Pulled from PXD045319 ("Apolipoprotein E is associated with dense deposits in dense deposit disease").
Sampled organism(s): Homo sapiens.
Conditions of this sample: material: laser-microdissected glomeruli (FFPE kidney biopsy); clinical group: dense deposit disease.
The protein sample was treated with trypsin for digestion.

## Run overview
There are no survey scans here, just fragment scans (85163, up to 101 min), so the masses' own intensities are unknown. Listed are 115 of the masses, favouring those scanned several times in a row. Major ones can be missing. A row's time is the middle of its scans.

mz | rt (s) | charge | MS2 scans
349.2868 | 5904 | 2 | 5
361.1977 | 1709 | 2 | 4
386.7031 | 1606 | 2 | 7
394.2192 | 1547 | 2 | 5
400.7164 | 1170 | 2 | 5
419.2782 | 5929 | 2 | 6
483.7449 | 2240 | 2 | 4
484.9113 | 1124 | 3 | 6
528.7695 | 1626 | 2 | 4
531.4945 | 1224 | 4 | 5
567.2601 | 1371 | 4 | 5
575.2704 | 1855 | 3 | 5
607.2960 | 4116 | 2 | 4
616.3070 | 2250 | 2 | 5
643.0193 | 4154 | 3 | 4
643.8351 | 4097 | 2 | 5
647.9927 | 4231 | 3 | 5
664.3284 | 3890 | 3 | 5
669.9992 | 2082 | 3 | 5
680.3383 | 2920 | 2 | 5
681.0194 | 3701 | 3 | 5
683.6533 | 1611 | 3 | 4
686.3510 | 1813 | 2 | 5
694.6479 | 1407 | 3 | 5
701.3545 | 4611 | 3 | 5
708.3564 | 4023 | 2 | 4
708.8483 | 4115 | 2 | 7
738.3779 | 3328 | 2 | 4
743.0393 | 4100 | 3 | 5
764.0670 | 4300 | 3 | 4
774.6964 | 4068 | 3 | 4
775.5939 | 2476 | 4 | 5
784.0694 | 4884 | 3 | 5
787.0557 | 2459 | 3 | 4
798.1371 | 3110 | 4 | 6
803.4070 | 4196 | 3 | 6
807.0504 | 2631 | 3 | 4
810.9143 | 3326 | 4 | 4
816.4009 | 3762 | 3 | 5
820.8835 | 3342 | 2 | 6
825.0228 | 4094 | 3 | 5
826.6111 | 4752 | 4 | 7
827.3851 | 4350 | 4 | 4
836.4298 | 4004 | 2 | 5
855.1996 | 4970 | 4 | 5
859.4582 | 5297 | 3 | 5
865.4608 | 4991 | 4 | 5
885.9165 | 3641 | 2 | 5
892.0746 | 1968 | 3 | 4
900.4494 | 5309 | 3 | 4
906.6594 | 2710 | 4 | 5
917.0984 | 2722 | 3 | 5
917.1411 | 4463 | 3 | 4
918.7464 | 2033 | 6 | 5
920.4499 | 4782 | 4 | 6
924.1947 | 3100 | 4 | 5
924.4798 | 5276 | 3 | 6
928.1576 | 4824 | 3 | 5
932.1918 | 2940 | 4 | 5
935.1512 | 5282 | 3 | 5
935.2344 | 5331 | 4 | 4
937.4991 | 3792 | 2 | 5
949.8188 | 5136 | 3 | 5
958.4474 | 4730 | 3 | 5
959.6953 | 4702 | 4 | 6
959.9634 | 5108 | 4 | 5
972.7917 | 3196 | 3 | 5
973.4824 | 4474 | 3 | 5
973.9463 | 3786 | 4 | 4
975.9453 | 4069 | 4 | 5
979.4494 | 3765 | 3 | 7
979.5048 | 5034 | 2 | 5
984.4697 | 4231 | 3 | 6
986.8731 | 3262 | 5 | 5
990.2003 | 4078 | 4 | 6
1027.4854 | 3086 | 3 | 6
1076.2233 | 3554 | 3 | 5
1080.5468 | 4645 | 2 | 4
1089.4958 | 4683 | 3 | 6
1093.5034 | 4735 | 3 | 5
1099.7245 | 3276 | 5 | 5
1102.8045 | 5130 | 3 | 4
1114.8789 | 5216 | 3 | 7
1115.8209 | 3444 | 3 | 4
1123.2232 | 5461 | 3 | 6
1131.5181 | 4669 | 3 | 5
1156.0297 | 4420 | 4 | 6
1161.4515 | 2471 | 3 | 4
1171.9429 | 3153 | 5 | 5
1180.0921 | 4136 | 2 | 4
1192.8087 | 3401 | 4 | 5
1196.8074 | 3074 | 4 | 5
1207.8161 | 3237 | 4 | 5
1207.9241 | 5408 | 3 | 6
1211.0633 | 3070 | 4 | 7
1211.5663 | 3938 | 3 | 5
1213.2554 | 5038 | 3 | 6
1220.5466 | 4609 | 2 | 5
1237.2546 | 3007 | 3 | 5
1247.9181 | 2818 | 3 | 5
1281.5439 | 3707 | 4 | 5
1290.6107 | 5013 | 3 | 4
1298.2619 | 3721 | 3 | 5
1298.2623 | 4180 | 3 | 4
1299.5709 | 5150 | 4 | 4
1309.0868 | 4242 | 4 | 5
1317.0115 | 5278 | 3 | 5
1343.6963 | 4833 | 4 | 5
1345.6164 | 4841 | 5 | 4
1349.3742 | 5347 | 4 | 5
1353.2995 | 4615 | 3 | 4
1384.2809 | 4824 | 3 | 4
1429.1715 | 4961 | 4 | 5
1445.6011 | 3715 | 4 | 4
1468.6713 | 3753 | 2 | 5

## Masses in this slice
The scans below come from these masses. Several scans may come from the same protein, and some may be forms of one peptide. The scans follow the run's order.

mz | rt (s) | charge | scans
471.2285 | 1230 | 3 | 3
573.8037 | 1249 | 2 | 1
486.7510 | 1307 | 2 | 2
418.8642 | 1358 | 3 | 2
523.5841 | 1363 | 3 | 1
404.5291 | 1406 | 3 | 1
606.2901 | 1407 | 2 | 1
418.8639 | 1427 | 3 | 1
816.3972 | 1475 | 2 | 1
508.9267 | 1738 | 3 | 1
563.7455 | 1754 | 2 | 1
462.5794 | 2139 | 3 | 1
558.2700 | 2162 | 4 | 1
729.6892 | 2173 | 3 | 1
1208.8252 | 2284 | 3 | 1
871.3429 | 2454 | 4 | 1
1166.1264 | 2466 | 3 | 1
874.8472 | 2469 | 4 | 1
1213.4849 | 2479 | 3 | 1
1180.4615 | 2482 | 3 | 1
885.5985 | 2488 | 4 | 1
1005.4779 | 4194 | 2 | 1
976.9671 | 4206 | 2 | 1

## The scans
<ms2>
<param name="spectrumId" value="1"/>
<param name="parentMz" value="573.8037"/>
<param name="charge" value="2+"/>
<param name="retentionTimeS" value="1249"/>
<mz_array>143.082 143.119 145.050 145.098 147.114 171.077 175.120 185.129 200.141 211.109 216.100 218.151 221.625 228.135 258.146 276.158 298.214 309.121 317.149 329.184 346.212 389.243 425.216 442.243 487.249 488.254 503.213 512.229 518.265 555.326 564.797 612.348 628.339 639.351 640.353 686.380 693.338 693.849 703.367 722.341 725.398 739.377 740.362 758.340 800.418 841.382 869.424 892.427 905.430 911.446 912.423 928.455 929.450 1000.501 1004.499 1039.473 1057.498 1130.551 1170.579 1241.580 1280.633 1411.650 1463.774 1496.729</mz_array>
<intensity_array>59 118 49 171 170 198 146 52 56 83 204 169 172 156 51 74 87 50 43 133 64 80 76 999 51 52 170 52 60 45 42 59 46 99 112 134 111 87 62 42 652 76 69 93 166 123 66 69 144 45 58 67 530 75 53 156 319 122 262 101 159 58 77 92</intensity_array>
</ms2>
Peak labels:
147.114 y1+
200.141 y2-H2O+
218.151 y2+
329.184 y3-H2O+
564.797 prec-H2O++
686.380 b6+
703.367 y6+
800.418 b7+
905.430 y8+
911.446 b8-H2O+
912.423 b8-NH3+
929.450 b8+
1000.501 b9+
1004.499 y9+
Candidate peptides:
* K(me)VSDLENEAK: 90%
Protein: Laminin subunit gamma-1 (LAMC1, P11047)

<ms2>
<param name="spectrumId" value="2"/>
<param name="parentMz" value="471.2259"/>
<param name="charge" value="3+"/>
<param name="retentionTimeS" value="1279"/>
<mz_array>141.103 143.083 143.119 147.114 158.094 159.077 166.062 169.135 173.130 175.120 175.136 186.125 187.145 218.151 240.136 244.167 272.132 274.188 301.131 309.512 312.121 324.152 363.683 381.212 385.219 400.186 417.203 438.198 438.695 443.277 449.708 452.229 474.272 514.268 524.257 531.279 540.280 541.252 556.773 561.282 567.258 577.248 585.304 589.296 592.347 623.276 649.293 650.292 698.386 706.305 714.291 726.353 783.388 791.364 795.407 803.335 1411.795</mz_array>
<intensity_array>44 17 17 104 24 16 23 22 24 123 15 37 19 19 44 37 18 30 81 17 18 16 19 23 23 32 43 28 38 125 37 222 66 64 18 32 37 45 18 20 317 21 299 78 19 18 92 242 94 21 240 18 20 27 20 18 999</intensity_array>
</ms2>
Peak labels:
158.094 y1-NH3+
175.120 y1+
186.125 b1+
272.132 y2-NH3+
400.186 int QEAA
449.708 y7++
452.229 y3+
514.268 b4+
567.258 y4+
585.304 b5+
650.292 y5-CH4SO+
698.386 b6+
714.291 y5+
Candidate peptides:
* (cam)-KQEAAIM(ox)DYNR: 45%
* K(cam)QEAAIM(ox)DYNR: 20%
* KQE(cam)AAIM(ox)DYNR: 15%
* anything else: 20%
These differ only in where the modification sits.
Protein: Laminin subunit gamma-1 (LAMC1, P11047), if the peptide is right

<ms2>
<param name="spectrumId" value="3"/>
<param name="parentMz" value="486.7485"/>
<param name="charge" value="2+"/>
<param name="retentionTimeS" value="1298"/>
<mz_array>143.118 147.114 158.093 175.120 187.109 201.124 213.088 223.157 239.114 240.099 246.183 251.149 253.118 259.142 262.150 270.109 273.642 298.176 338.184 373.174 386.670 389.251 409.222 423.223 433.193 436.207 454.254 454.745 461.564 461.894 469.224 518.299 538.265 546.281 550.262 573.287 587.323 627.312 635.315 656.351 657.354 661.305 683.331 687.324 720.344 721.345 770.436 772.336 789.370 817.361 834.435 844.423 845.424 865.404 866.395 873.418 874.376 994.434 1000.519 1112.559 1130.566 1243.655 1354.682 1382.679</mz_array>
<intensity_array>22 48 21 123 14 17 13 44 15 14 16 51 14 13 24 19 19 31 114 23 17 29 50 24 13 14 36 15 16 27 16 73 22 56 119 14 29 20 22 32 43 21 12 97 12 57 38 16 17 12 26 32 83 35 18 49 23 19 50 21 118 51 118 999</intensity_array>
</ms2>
Peak labels:
158.093 y1-NH3+
175.120 y1+
187.109 b2+
338.184 y2+
550.262 y4+
635.315 b6+
687.324 y5+
873.418 y7+
Candidate peptides:
* VSVHPDYR: 99%
Protein: Complement C1r subcomponent (C1R, P00736)

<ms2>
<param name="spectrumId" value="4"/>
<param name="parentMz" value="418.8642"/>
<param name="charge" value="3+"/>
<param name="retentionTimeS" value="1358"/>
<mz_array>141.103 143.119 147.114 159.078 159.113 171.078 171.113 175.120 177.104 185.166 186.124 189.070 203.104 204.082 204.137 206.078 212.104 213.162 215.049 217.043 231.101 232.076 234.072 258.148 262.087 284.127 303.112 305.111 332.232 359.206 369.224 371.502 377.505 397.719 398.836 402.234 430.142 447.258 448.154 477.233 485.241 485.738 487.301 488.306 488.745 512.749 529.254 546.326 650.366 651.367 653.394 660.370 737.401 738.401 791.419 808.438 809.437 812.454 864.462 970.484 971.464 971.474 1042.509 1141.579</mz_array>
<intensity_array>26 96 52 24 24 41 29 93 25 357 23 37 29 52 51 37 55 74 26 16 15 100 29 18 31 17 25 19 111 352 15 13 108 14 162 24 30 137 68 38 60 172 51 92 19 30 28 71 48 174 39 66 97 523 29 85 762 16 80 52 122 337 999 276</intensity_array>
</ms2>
Peak labels:
147.114 y1+
262.087 b2+
332.232 y2+
430.142 b4-H2O+
447.258 y3+
448.154 b4+
488.745 y8-NH3++
546.326 y4+
660.370 y5+
864.462 y7+
Candidate peptides:
* C(cam)TEGFNVDK(cam)K: 30%
* C(cam)TEGFNVDKK(cam): 10%
* anything else: 60%
These differ only in where the modification sits.
Protein: Vitronectin (VTN, P04004), if the peptide is right

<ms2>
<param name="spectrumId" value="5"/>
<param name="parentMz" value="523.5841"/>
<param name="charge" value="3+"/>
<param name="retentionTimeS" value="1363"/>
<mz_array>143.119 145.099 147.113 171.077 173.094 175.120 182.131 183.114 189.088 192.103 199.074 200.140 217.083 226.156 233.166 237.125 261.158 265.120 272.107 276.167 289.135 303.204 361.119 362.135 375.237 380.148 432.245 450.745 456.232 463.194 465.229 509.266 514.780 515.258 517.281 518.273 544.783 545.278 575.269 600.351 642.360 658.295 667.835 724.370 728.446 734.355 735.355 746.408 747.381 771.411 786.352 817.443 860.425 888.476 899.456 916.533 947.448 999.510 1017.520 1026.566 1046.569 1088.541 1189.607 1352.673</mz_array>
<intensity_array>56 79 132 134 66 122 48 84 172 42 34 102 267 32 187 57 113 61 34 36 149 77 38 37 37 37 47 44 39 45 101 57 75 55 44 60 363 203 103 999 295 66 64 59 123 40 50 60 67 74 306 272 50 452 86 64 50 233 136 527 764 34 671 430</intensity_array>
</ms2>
Peak labels:
145.099 int TA-CO
173.094 int TA
175.120 y1+
189.088 a2+
199.074 b2-H2O+
217.083 b2+
226.156 int KP
237.125 int YT-CO
265.120 int YT
276.167 y2+
289.135 int C(cam)K
361.119 int AEC(cam)
362.135 b3-H2O+
375.237 y3+
380.148 b3+
509.266 y8++
544.783 y9++
600.351 y5+
667.835 y11-H2O++
728.446 y6+
734.355 y12++
888.476 y7+
999.510 y8-H2O+
1017.520 y8+
1189.607 y10+
1352.673 y11+
Candidate peptides:
* TDYTAEC(cam)KPQVTR: 99%
Protein: Vitronectin (VTN, P04004)

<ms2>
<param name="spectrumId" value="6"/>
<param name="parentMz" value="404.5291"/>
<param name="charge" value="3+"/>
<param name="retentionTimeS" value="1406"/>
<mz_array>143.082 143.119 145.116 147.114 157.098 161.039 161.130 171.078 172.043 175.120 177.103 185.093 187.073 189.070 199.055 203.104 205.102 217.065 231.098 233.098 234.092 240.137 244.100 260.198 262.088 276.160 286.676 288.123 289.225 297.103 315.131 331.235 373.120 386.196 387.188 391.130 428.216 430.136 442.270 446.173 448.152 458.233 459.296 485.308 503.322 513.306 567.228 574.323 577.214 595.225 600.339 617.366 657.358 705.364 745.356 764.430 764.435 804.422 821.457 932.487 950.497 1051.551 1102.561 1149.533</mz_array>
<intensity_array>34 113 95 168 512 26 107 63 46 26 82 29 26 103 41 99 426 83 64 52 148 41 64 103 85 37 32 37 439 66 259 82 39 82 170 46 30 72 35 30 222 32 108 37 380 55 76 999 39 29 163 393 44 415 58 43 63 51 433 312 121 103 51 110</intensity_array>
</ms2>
Peak labels:
145.116 y2++
147.114 y1+
187.073 int EG
203.104 int TE-CO
231.098 int TE
234.092 a2+
262.088 b2+
288.123 int TEG
289.225 y2+
373.120 b3-H2O+
391.130 b3+
448.152 b4+
485.308 y4-H2O+
503.322 y4+
567.228 a5+
577.214 b5-H2O+
595.225 b5+
600.339 y5-NH3+
617.366 y5+
764.430 y6+
821.457 y7+
932.487 y8-H2O+
950.497 y8+
1051.551 y9+
Candidate peptides:
* C(cam)TEGFNVDK(me)K: 70%
* C(cam)TEGFNVDKK(me): 15%
These differ only in where the modification sits.
Protein: Vitronectin (VTN, P04004)

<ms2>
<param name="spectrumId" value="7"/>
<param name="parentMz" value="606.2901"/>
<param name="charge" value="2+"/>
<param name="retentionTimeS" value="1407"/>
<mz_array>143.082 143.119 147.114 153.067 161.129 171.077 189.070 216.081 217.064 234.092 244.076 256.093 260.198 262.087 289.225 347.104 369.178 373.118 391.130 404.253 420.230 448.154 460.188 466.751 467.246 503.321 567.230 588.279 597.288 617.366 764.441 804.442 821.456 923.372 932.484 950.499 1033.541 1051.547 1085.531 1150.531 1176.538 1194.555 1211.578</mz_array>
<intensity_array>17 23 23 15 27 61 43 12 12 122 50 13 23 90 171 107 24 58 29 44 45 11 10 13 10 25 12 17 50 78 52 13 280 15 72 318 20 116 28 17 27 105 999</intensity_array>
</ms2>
Peak labels:
143.119 y1-H2O+
161.129 y1+
234.092 a2+
244.076 b2-H2O+
262.087 b2+
289.225 y2+
373.118 b3-H2O+
391.130 b3+
404.253 y3+
448.154 b4+
466.751 y8-H2O++
503.321 y4+
597.288 prec-H2O++
617.366 y5+
764.441 y6+
821.456 y7+
932.484 y8-H2O+
950.499 y8+
1033.541 y9-H2O+
1051.547 y9+
1211.578 prec+
Candidate peptides:
* C(cam)TEGFNVDKK(me): 50%
* C(cam)TEGFNVDK(me)K: 40%
These differ only in where the modification sits.
Protein: Vitronectin (VTN, P04004)

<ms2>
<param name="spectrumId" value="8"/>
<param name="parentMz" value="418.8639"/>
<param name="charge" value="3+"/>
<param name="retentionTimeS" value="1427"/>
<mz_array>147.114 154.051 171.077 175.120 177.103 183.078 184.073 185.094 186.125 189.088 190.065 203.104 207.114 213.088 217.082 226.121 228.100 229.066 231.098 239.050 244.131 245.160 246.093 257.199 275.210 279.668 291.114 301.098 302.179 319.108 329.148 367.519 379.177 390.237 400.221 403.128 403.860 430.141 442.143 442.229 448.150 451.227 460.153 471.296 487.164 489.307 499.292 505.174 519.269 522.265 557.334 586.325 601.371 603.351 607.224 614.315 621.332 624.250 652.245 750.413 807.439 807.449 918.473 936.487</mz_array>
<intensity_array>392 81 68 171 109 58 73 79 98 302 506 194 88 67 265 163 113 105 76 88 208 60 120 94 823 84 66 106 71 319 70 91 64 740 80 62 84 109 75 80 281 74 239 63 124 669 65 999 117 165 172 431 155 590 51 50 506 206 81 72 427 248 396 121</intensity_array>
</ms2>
Peak labels:
147.114 y1+
190.065 a1+
203.104 int TE-CO
213.088 int TE-H2O
231.098 int TE
244.131 int DK
245.160 y4++
257.199 y2-H2O+
275.210 y2+
291.114 a2+
301.098 b2-H2O+
302.179 y5++
319.108 b2+
329.148 int NVD
390.237 y3+
430.141 b3-H2O+
448.150 b3+
471.296 y4-H2O+
487.164 b4-H2O+
489.307 y4+
505.174 b4+
519.269 y9++
586.325 y5-NH3+
603.351 y5+
624.250 a5+
652.245 b5+
750.413 y6+
807.439 y7+
918.473 y8-H2O+
936.487 y8+
Candidate peptides:
* (cam)-C(cam)TEGFNVDKK: 90%
Protein: Vitronectin (VTN, P04004)

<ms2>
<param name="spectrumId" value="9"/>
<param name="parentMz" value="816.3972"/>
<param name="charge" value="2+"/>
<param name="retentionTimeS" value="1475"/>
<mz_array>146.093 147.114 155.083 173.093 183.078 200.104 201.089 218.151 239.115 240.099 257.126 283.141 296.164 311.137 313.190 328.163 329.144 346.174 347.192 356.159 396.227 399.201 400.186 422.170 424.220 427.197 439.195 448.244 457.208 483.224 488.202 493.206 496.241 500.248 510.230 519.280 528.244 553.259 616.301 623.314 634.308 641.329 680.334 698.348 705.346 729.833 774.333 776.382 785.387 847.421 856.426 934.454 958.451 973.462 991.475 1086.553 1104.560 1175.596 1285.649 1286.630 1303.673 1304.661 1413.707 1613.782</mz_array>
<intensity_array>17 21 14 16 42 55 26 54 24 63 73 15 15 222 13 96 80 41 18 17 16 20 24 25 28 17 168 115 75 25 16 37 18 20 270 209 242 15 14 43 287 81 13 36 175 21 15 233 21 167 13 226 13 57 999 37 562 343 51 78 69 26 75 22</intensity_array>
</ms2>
Peak labels:
147.114 y1+
173.093 a2+
183.078 b2-H2O+
200.104 int AQ
201.089 b2+
218.151 y2+
257.126 int QQ
311.137 b3-H2O+
313.190 int QAL
328.163 int AQQ
329.144 b3+
347.192 y3+
399.201 int AQQA
439.195 b4-H2O+
448.244 y4+
457.208 b4+
496.241 y11++
500.248 a5+
510.230 b5-H2O+
519.280 y5+
528.244 b5+
616.301 y6-H2O+
623.314 b6-H2O+
634.308 y6+
641.329 b6+
680.334 b7-H2O+
698.348 b7+
705.346 y7+
776.382 y8+
785.387 b8+
847.421 y9+
856.426 b9+
934.454 y10+
973.462 y11-H2O+
991.475 y11+
1086.553 y12-H2O+
1104.560 y12+
1175.596 y13+
1285.649 y14-H2O+
1286.630 y14-NH3+
1413.707 y15-H2O+
Candidate peptides:
* EAQQALGSAAADATEAK: 99%
Protein: Laminin subunit gamma-1 (LAMC1, P11047)

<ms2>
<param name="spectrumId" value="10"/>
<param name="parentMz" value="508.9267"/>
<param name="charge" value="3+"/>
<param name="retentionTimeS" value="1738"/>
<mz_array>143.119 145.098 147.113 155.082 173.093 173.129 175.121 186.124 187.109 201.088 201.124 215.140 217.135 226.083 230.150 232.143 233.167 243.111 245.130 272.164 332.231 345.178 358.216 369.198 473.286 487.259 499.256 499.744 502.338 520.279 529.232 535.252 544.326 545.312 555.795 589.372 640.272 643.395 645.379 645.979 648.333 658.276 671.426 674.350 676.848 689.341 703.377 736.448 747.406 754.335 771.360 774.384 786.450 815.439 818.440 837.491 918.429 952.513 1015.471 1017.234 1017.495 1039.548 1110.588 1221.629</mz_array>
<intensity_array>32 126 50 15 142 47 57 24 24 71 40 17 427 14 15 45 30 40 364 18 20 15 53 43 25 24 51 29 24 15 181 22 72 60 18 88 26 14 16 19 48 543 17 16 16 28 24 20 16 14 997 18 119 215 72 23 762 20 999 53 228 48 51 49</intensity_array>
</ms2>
Peak labels:
145.098 a2+
147.113 y1+
155.082 b2-H2O+
173.093 b2+
332.231 y3+
502.338 y5+
520.279 y10++
555.795 y11++
589.372 y6+
676.848 y13++
736.448 y7+
837.491 y8+
952.513 y9+
1039.548 y10+
1110.588 y11+
1221.629 y12-NH3+
Candidate peptides:
* TANQASDTFSGIGKK: 90%
Protein: Adipogenesis regulatory factor (ADIRF, Q15847)

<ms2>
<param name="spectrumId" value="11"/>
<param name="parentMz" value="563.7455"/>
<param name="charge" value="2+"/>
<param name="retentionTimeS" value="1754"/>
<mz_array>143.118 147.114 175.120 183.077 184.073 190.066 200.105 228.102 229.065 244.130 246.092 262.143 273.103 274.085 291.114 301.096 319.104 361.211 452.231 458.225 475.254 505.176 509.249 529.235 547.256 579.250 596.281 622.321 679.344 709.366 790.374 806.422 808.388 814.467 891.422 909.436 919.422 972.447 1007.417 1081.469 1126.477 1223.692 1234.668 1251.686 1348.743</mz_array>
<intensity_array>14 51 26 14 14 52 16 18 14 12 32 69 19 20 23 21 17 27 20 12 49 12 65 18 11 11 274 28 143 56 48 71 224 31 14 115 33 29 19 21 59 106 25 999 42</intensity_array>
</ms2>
Compared with scan 8, the neutral mass is about 128.09 Da lighter. Shared peaks include that scan's b4+ and y1+. Moved by the same mass: scan 8's y3+ to 262.143 (y2+ here), y4+ to 361.211 (y3+ here), y5+ to 475.254 (y4+ here), y6+ to 622.321 (y5+ here), y7+ to 679.344 (y6+ here).
Peak labels:
147.114 y1+
190.066 a1+
244.130 y2-H2O+
262.143 y2+
291.114 a2+
301.096 b2-H2O+
361.211 y3+
458.225 y4-NH3+
475.254 y4+
505.176 b4+
622.321 y5+
679.344 y6+
790.374 y7-H2O+
808.388 y7+
891.422 y8-H2O+
909.436 y8+
Candidate peptides:
* (cam)-C(cam)TEGFNVDK: 90%
Protein: Vitronectin (VTN, P04004)

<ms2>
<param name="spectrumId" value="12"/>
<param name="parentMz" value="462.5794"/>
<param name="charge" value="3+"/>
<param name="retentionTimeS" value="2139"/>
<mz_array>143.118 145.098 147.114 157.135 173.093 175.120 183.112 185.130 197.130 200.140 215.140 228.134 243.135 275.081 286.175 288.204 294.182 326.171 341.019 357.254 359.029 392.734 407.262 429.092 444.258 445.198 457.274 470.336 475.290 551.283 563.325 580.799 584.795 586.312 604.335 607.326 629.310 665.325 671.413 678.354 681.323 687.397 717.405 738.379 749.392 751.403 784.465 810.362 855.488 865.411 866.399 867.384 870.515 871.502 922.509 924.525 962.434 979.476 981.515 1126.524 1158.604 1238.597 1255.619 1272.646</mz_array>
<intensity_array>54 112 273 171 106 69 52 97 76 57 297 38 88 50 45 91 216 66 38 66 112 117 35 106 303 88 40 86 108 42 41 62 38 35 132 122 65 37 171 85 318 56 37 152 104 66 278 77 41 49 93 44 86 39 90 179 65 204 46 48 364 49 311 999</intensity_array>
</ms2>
Peak labels:
147.114 y1+
200.140 a2+
228.134 b2+
294.182 y2+
407.262 y3+
870.515 y7+
962.434 b8-NH3+
979.476 b8+
1158.604 y9+
1255.619 y10-NH3+
1272.646 y10+
Candidate peptides:
* INC(cam)QGK(me)TYLFK: 85%
* anything else: 15%
Protein: Vitronectin (VTN, P04004)

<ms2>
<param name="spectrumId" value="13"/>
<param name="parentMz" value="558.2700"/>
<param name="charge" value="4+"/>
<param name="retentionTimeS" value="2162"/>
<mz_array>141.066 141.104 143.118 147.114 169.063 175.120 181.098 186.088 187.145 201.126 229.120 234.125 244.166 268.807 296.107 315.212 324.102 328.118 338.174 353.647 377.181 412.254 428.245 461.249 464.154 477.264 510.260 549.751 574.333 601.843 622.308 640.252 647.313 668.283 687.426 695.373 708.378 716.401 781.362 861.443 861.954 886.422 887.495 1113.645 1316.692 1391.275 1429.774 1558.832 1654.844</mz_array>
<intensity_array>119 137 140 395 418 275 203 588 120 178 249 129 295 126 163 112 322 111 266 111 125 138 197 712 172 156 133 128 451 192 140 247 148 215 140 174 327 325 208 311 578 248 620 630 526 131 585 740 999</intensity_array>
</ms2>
Peak labels:
147.114 y1+
169.063 b2-NH3+
186.088 b2+
244.166 y2+
477.264 y12+++
861.443 y14++
887.495 y8+
1316.692 y11+
1429.774 y12+
1558.832 y13+
Candidate peptides:
* GQYC(cam)YELDEK(cam)AVRPGYPK: 25%
* GQYC(cam)YELDE(cam)KAVRPGYPK: 10%
* anything else: 65%
These differ only in where the modification sits.
Protein: Vitronectin (VTN, P04004), if the peptide is right

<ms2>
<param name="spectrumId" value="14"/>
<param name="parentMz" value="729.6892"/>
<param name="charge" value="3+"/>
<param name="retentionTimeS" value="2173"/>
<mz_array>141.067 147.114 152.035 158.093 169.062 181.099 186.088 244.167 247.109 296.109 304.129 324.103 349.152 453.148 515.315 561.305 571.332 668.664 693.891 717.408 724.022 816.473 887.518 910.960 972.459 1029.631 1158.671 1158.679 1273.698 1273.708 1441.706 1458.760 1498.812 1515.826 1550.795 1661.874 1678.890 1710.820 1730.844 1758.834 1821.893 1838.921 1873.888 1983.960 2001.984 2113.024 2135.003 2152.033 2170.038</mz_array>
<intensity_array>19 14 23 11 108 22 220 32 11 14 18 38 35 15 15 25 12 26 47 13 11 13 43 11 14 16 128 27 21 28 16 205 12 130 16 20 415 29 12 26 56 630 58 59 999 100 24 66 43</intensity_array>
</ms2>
Peak labels:
147.114 y1+
158.093 a2+
169.062 b2-NH3+
186.088 b2+
244.167 y2+
296.109 int YC(cam)-CO
324.103 int YC(cam)
349.152 b3+
453.148 int C(cam)YE
515.315 y9++
561.305 y5+
693.891 y12++
717.408 y6+
724.022 prec-NH3+++
816.473 y7+
887.518 y8+
910.960 y15-H2O++
972.459 b16++
1029.631 y9+
1158.671 y10+
1273.698 y11+
1515.826 y13+
1661.874 y14-NH3+
1678.890 y14+
1821.893 y15-NH3+
1838.921 y15+
1983.960 y16-H2O+
2001.984 y16+
2113.024 y17-NH3+
Candidate peptides:
* GQYC(cam)YELDEK(me)AVRPGYPK: 90%
Protein: Vitronectin (VTN, P04004)

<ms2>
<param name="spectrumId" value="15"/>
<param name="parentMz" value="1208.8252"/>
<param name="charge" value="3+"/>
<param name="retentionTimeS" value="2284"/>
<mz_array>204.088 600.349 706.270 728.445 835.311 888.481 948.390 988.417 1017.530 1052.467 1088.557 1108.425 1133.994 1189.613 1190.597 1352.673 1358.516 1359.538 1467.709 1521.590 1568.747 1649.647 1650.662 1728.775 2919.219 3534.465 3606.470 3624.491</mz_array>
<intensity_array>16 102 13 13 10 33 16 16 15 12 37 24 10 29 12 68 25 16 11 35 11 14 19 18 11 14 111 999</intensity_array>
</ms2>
Compared with scan 5, this peptide measures about 2055.72 Da heavier. The peaks in common include that scan's y5+, y6+, y7+, y8+, y10+ and y11+.
Peak labels:
600.349 y5+
706.270 b5+
728.445 y6+
835.311 b6+
888.481 y7+
948.390 b7+
988.417 y16++
1017.530 y8+
1052.467 y17++
1088.557 y9+
1108.425 b8+
1133.994 y18++
1189.613 y10+
1352.673 y11+
1358.516 b10+
1467.709 y12+
1521.590 b11+
1568.747 y13+
1649.647 b12+
1650.662 b12+ M+1
1728.775 y14+
2919.219 y23+
3624.491 prec+
Candidate peptides:
* K(me)C(cam)QC(cam)DELC(cam)SYYQSC(cam)C(cam)TDYTAEC(cam)KPQVTR: 75%
* KC(cam)QC(cam)D(me)ELC(cam)SYYQSC(cam)C(cam)TDYTAEC(cam)KPQVTR: 10%
These differ only in where the modification sits.
Protein: Vitronectin (VTN, P04004)

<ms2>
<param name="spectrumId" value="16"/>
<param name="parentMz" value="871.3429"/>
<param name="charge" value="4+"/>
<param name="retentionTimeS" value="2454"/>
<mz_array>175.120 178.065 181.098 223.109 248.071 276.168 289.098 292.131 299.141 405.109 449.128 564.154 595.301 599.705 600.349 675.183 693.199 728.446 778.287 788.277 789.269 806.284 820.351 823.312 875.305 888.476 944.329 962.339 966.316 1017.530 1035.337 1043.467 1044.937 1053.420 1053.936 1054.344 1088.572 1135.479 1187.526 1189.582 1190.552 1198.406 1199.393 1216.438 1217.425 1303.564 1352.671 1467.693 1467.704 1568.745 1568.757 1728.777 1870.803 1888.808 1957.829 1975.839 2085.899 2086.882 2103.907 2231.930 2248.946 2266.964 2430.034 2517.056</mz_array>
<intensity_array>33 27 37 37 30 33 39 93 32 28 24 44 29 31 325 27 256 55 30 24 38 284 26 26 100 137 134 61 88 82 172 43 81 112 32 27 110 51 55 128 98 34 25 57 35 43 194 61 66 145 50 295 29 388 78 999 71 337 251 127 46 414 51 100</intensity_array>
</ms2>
Compared with scan 5, this peptide measures about 1913.61 Da heavier. The peaks in common include scan 5's y1+, y2+, y5+, y6+, y7+, y8+ and y11+.
Peak labels:
175.120 y1+
248.071 int C(cam)S
276.168 y2+
289.098 b2+
292.131 int YQ
405.109 int C(cam)DE
449.128 b3+
564.154 b4+
595.301 y10++
600.349 y5+
675.183 b5-H2O+
693.199 b5+
728.446 y6+
778.287 a6+
788.277 b6-H2O+
806.284 b6+
888.476 y7+
966.316 b7+
1017.530 y8+
1035.337 b8-H2O+
1198.406 b9-H2O+
1199.393 b9-NH3+
1352.671 y11+
1467.693 y12+
1568.745 y13+
1728.777 y14+
1870.803 y15-H2O+
1888.808 y15+
1957.829 y16-H2O+
1975.839 y16+
2085.899 y17-H2O+
2086.882 y17-NH3+
2103.907 y17+
2248.946 y18-H2O+
2266.964 y18+
2430.034 y19+
2517.056 y20+
Candidate peptides:
* C(cam)QC(cam)DELC(cam)SYYQSC(cam)C(cam)TDYTAEC(cam)KPQVTR: 99%
Protein: Vitronectin (VTN, P04004)

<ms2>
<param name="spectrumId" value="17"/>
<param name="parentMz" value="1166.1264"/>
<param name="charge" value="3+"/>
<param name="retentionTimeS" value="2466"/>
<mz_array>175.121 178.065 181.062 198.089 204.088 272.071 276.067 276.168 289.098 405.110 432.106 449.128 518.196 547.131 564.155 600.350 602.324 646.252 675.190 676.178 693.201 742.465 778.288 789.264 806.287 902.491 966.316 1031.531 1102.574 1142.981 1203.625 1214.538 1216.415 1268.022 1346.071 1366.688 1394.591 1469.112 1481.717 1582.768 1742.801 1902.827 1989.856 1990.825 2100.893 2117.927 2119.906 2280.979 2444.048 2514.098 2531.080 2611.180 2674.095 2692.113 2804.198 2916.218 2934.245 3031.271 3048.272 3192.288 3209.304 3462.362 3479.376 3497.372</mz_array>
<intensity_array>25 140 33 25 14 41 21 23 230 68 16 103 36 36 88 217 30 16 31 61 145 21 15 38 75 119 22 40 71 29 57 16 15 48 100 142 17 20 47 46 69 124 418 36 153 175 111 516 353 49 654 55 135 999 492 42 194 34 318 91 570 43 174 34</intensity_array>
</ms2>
Compared with scan 16, this peptide measures about 14.01 Da heavier. The peaks in common include scan 16's b3+, b4+, b5+, b6+, b7+, y1+, y2+ and y5+. Moved by the same mass: scan 16's y6+ to 742.465, y7+ to 902.491, y8+ to 1031.531, y11+ to 1366.688, y12+ to 1481.717.
Peak labels:
175.121 y1+
272.071 b2-NH3+
276.067 int C(cam)D
276.168 y2+
289.098 b2+
405.110 int C(cam)DE
432.106 b3-NH3+
449.128 b3+
518.196 int C(cam)DEL
547.131 b4-NH3+
564.155 b4+
600.350 y5+
675.190 b5-H2O+
676.178 b5-NH3+
693.201 b5+
742.465 y6+
778.288 a6+
789.264 b6-NH3+
806.287 b6+
902.491 y7+
966.316 b7+
1031.531 y8+
1102.574 y9+
1203.625 y10+
1216.415 b9+
1346.071 y21++
1366.688 y11+
1481.717 y12+
1582.768 y13+
1742.801 y14+
1902.827 y15+
1989.856 y16+
2100.893 y17-NH3+
2117.927 y17+
2280.979 y18+
2444.048 y19+
2531.080 y20+
2674.095 y21-NH3+
2804.198 y22+
2916.218 y23-NH3+
3048.272 y24+
Candidate peptides:
* C(cam)QC(cam)DELC(cam)SYYQSC(cam)C(cam)TDYTAEC(cam)K(me)PQVTR: 90%
Protein: Vitronectin (VTN, P04004)

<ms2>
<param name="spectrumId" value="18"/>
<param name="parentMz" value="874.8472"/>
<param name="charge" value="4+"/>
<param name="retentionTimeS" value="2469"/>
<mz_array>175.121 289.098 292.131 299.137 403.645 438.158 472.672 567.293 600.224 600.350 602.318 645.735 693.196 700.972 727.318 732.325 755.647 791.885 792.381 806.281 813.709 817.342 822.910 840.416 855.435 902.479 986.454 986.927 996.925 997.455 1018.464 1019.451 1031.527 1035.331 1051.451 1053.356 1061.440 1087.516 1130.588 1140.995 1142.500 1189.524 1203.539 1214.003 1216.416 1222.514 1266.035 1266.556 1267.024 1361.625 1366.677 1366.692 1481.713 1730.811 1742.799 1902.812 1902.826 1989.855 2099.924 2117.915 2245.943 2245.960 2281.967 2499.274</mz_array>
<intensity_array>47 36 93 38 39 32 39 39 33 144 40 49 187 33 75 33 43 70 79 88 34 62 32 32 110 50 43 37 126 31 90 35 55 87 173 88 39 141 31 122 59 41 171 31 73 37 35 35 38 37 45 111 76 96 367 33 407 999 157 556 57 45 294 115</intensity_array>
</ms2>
The same neutral mass as scan 17, at another charge and at about the same time. The peaks in common include scan 17's y7+, y8+, y11+, y12+, y14+, y15+, y16+ and y17+.
Peak labels:
175.121 y1+
289.098 b2+
292.131 int YQ
600.350 y5+
602.318 y10++
693.196 b5+
791.885 y13++
792.381 y13++ M+1
806.281 b6+
902.479 y7+
986.927 y16-NH3++
1031.527 y8+
1035.331 b8-H2O+
1053.356 b8+
1140.995 y18++
1214.003 y19-NH3++
1216.416 b9+
1222.514 y19++
1266.035 y20++
1366.677 y11+
1481.713 y12+
1742.799 y14+
1902.812 y15+
1989.855 y16+
2099.924 y17-H2O+
2117.915 y17+
Candidate peptides:
* C(cam)QC(cam)DELC(cam)SYYQSC(cam)C(cam)TDYTAEC(cam)K(me)PQVTR: 85%
* anything else: 15%
Protein: Vitronectin (VTN, P04004)

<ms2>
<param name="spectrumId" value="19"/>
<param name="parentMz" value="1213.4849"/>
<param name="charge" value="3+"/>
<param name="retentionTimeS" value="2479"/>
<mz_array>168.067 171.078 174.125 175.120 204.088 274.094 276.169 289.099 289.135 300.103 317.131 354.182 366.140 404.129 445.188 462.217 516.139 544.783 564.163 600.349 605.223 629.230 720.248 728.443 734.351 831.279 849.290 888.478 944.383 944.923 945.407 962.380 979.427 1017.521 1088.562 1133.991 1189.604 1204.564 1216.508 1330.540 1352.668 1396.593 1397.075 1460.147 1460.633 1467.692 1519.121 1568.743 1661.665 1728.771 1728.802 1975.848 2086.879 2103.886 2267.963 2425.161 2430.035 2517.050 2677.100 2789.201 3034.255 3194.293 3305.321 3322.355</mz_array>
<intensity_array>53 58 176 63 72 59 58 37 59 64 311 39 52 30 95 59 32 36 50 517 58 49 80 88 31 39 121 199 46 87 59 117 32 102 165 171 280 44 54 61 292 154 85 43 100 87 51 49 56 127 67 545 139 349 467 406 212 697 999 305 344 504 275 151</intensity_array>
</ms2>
Against scan 16, this peptide measures about 156.09 Da heavier. Recurring here: that scan's y11+, y12+, y13+, y14+, y16+, y17+, y19+ and y20+. Shifted by that mass: that scan's b2+ to 445.188 (b3+ here), b3+ to 605.223 (b4+ here), b4+ to 720.248 (b5+ here), b5+ to 849.290 (b6+ here), b6+ to 962.380 (b7+ here).
Peak labels:
175.120 y1+
276.169 y2+
289.099 int C(cam)Q
289.135 a2+
300.103 b2-NH3+
317.131 b2+
445.188 b3+
544.783 y9++
600.349 y5+
605.223 b4+
720.248 b5+
728.443 y6+
734.351 y12++
831.279 b6-H2O+
849.290 b6+
888.478 y7+
944.923 y15++
962.380 b7+
979.427 y16-H2O++
1017.521 y8+
1088.562 y9+
1133.991 y18++
1189.604 y10+
1330.540 y21-NH3++
1352.668 y11+
1467.692 y12+
1568.743 y13+
1661.665 y26++
1728.771 y14+
1975.848 y16+
2086.879 y17-NH3+
2103.886 y17+
2430.035 y19+
2517.050 y20+
2677.100 y21+
3034.255 y24+
3194.293 y25+
3305.321 y26-NH3+
3322.355 y26+
Candidate peptides:
* K(fo)C(cam)QC(cam)DELC(cam)SYYQSC(cam)C(cam)TDYTAEC(cam)KPQVTR: 85%
* anything else: 15%
Protein: Vitronectin (VTN, P04004)

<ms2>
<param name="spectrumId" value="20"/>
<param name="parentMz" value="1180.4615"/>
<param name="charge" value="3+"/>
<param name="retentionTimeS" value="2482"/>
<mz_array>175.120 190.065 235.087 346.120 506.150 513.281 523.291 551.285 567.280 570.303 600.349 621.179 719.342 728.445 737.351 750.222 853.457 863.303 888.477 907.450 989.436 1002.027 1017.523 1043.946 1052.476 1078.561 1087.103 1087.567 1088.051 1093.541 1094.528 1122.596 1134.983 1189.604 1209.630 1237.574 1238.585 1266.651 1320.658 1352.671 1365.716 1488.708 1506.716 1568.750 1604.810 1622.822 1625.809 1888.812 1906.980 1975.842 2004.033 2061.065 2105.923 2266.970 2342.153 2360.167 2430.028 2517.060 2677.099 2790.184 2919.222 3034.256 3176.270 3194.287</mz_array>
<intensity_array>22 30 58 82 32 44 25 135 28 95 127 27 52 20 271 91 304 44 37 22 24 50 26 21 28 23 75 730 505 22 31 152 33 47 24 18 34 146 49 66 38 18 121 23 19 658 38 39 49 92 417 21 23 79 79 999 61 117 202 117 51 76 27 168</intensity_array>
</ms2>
Compared with scan 16, the neutral mass is about 57.02 Da heavier. Shared peaks include scan 16's y8+, y11+, y13+, y15+, y16+, y18+, y19+ and y20+. Moved by the same mass: scan 16's b2+ to 346.120, b3+ to 506.150, b4+ to 621.179, b5+ to 750.222, b6+ to 863.303.
Peak labels:
175.120 y1+
190.065 a1+
346.120 b2+
506.150 b3+
600.349 y5+
621.179 b4+
728.445 y6+
750.222 b5+
863.303 b6+
888.477 y7+
1017.523 y8+
1043.946 y17-NH3++
1189.604 y10+
1352.671 y11+
1568.750 y13+
1888.812 y15+
1975.842 y16+
2266.970 y18+
2430.028 y19+
2517.060 y20+
2677.099 y21+
2790.184 y22+
2919.222 y23+
3034.256 y24+
3176.270 y25-H2O+
3194.287 y25+
Candidate peptides:
* (cam)-C(cam)QC(cam)DELC(cam)SYYQSC(cam)C(cam)TDYTAEC(cam)KPQVTR: 60%
* anything else: 40%
Protein: Vitronectin (VTN, P04004), if the peptide is right

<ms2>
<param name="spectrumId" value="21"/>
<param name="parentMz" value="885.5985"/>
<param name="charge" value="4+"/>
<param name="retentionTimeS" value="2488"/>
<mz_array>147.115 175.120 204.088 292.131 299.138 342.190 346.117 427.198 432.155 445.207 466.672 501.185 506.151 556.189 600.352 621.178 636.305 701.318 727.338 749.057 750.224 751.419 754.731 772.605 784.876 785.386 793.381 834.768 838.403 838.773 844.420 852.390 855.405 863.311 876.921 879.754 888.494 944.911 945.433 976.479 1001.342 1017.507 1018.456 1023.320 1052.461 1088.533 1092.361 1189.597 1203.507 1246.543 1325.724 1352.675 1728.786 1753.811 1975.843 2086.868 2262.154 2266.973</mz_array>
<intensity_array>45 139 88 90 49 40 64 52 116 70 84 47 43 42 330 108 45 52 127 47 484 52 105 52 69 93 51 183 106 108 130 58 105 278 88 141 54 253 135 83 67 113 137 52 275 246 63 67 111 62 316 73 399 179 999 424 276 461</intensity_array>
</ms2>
Relative to scan 16, this peptide measures about 57.02 Da heavier. The peaks in common include scan 16's y1+, y5+, y7+, y8+, y11+, y14+, y16+ and y18+. Moved by the same mass: scan 16's b2+ to 346.117, b3+ to 506.151, b4+ to 621.178, b5+ to 750.224, b6+ to 863.311.
Peak labels:
175.120 y1+
292.131 int YQ
346.117 b2+
506.151 b3+
600.352 y5+
621.178 b4+
750.224 b5+
784.876 y13++
863.311 b6+
888.494 y7+
944.911 y15++
1017.507 y8+
1023.320 b7+
1052.461 y17++
1092.361 b8-H2O+
1189.597 y10+
1352.675 y11+
1728.786 y14+
1975.843 y16+
2086.868 y17-NH3+
2266.973 y18+
Candidate peptides:
* (cam)-C(cam)QC(cam)DELC(cam)SYYQSC(cam)C(cam)TDYTAEC(cam)KPQVTR: 75%
* anything else: 25%
Protein: Vitronectin (VTN, P04004), if the peptide is right

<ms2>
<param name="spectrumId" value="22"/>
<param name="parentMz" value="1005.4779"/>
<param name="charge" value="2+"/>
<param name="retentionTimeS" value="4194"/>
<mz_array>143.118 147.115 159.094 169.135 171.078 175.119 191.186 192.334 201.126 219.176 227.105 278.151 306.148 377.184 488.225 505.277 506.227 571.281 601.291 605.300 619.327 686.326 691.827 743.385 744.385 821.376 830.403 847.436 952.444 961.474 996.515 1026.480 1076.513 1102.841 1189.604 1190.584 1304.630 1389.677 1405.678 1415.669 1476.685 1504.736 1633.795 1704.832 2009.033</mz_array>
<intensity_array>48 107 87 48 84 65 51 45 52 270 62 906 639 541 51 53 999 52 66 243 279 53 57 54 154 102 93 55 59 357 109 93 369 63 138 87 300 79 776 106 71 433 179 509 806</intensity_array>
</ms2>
Peak labels:
147.115 y1+
201.126 int VT
278.151 a2+
306.148 b2+
377.184 b3+
488.225 b4-H2O+
505.277 y4+
506.227 b4+
605.300 b5+
619.327 y5+
821.376 b7+
830.403 y7-NH3+
847.436 y7+
961.474 y8+
1076.513 y9+
1189.604 y10+
1304.630 y11+
1405.678 y12+
1504.736 y13+
1633.795 y14+
1704.832 y15+
Candidate peptides:
* (cam)-TFAEVTDLDNEVNNMLK: 45%
* anything else: 55%
Protein: Laminin subunit gamma-1 (LAMC1, P11047), if the peptide is right

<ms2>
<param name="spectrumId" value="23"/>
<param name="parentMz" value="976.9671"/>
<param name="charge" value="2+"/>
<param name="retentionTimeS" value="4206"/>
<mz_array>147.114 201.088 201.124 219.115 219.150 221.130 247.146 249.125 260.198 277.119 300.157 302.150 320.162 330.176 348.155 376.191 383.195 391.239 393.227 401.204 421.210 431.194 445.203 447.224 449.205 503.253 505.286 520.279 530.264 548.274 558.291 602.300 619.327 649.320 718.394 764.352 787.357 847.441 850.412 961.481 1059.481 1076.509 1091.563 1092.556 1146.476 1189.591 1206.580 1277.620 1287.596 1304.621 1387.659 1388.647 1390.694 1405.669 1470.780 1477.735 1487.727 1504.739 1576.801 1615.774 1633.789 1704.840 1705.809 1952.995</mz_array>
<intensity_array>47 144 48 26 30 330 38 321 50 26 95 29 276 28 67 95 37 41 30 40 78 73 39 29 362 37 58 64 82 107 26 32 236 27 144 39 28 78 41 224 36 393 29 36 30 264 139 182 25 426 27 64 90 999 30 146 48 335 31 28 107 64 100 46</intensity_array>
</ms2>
Peak labels:
147.114 y1+
201.088 int AE
201.124 int VT
219.115 int FA
221.130 a2+
249.125 b2+
260.198 y2+
300.157 int AEV
302.150 b3-H2O+
320.162 b3+
348.155 int FAE
391.239 y3+
401.204 int AEVT
421.210 a4+
431.194 b4-H2O+
447.224 int FAEV
449.205 b4+
505.286 y4+
520.279 a5+
530.264 b5-H2O+
548.274 b5+
602.300 y5-NH3+
619.327 y5+
649.320 b6+
718.394 y6+
764.352 b7+
847.441 y7+
961.481 y8+
1059.481 y9-NH3+
1076.509 y9+
1189.591 y10+
1287.596 y11-NH3+
1304.621 y11+
1387.659 y12-H2O+
1388.647 y12-NH3+
1405.669 y12+
1504.739 y13+
1615.774 y14-H2O+
1633.789 y14+
Candidate peptides:
* TFAEVTDLDNEVNNMLK: 99%
Protein: Laminin subunit gamma-1 (LAMC1, P11047)
Probable co-eluting peptide: VFEVSLADLQNDEVAFR (2+), giving b2+ 247.146, b3+ 376.191, y3+ 393.227, y7+ 850.412, y10+ 1206.580, y11+ 1277.620, y12+ 1390.694, y13+ 1477.735, y14+ 1576.801

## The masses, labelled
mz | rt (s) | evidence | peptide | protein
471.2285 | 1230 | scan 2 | (cam)-KQEAAIM(ox)DYNR (only a guess) | LAMC1, if the peptide is right
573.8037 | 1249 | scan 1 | K(me)VSDLENEAK | LAMC1
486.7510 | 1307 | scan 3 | VSVHPDYR | C1R
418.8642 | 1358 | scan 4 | C(cam)TEGFNVDK(cam)K (only a guess) | VTN, if the peptide is right
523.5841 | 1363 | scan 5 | TDYTAEC(cam)KPQVTR | VTN
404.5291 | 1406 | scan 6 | C(cam)TEGFNVDK(me)K (site uncertain) | VTN
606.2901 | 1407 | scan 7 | C(cam)TEGFNVDKK(me) (site uncertain) | VTN
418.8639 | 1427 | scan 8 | (cam)-C(cam)TEGFNVDKK | VTN
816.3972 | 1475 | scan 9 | EAQQALGSAAADATEAK | LAMC1
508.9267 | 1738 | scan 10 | TANQASDTFSGIGKK | ADIRF
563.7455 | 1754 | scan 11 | (cam)-C(cam)TEGFNVDK | VTN
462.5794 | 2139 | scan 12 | INC(cam)QGK(me)TYLFK | VTN
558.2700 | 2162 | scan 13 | GQYC(cam)YELDEK(cam)AVRPGYPK (only a guess) | VTN, if the peptide is right
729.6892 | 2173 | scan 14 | GQYC(cam)YELDEK(me)AVRPGYPK | VTN
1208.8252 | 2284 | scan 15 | K(me)C(cam)QC(cam)DELC(cam)SYYQSC(cam)C(cam)TDYTAEC(cam)KPQVTR (site uncertain) | VTN
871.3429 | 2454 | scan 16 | C(cam)QC(cam)DELC(cam)SYYQSC(cam)C(cam)TDYTAEC(cam)KPQVTR | VTN
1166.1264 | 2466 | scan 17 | C(cam)QC(cam)DELC(cam)SYYQSC(cam)C(cam)TDYTAEC(cam)K(me)PQVTR | VTN
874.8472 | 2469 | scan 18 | C(cam)QC(cam)DELC(cam)SYYQSC(cam)C(cam)TDYTAEC(cam)K(me)PQVTR | VTN
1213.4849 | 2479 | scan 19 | K(fo)C(cam)QC(cam)DELC(cam)SYYQSC(cam)C(cam)TDYTAEC(cam)KPQVTR | VTN
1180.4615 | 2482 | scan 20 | (cam)-C(cam)QC(cam)DELC(cam)SYYQSC(cam)C(cam)TDYTAEC(cam)KPQVTR (uncertain) | VTN, if the peptide is right
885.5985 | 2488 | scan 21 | (cam)-C(cam)QC(cam)DELC(cam)SYYQSC(cam)C(cam)TDYTAEC(cam)KPQVTR (uncertain) | VTN, if the peptide is right
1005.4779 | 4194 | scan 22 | (cam)-TFAEVTDLDNEVNNMLK (only a guess) | LAMC1, if the peptide is right
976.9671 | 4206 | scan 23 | TFAEVTDLDNEVNNMLK | LAMC1

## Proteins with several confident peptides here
- Scans 1, 9 and 23: 3 peptides of Laminin subunit gamma-1 (LAMC1, P11047). These scans cover residues 1407-1423, 1450-1466 and 1557-1566 of its 1609 residues. Scans 2 and 22 may belong here too.
- Scans 5, 6, 7, 8, 11, 12, 14, 15, 16, 17, 18 and 19: 7 peptides of Vitronectin (VTN, P04004). These scans cover residues 28-64, 177-194 and 213-223 of its 478 residues. Scans 4, 13, 20 and 21 may belong here too.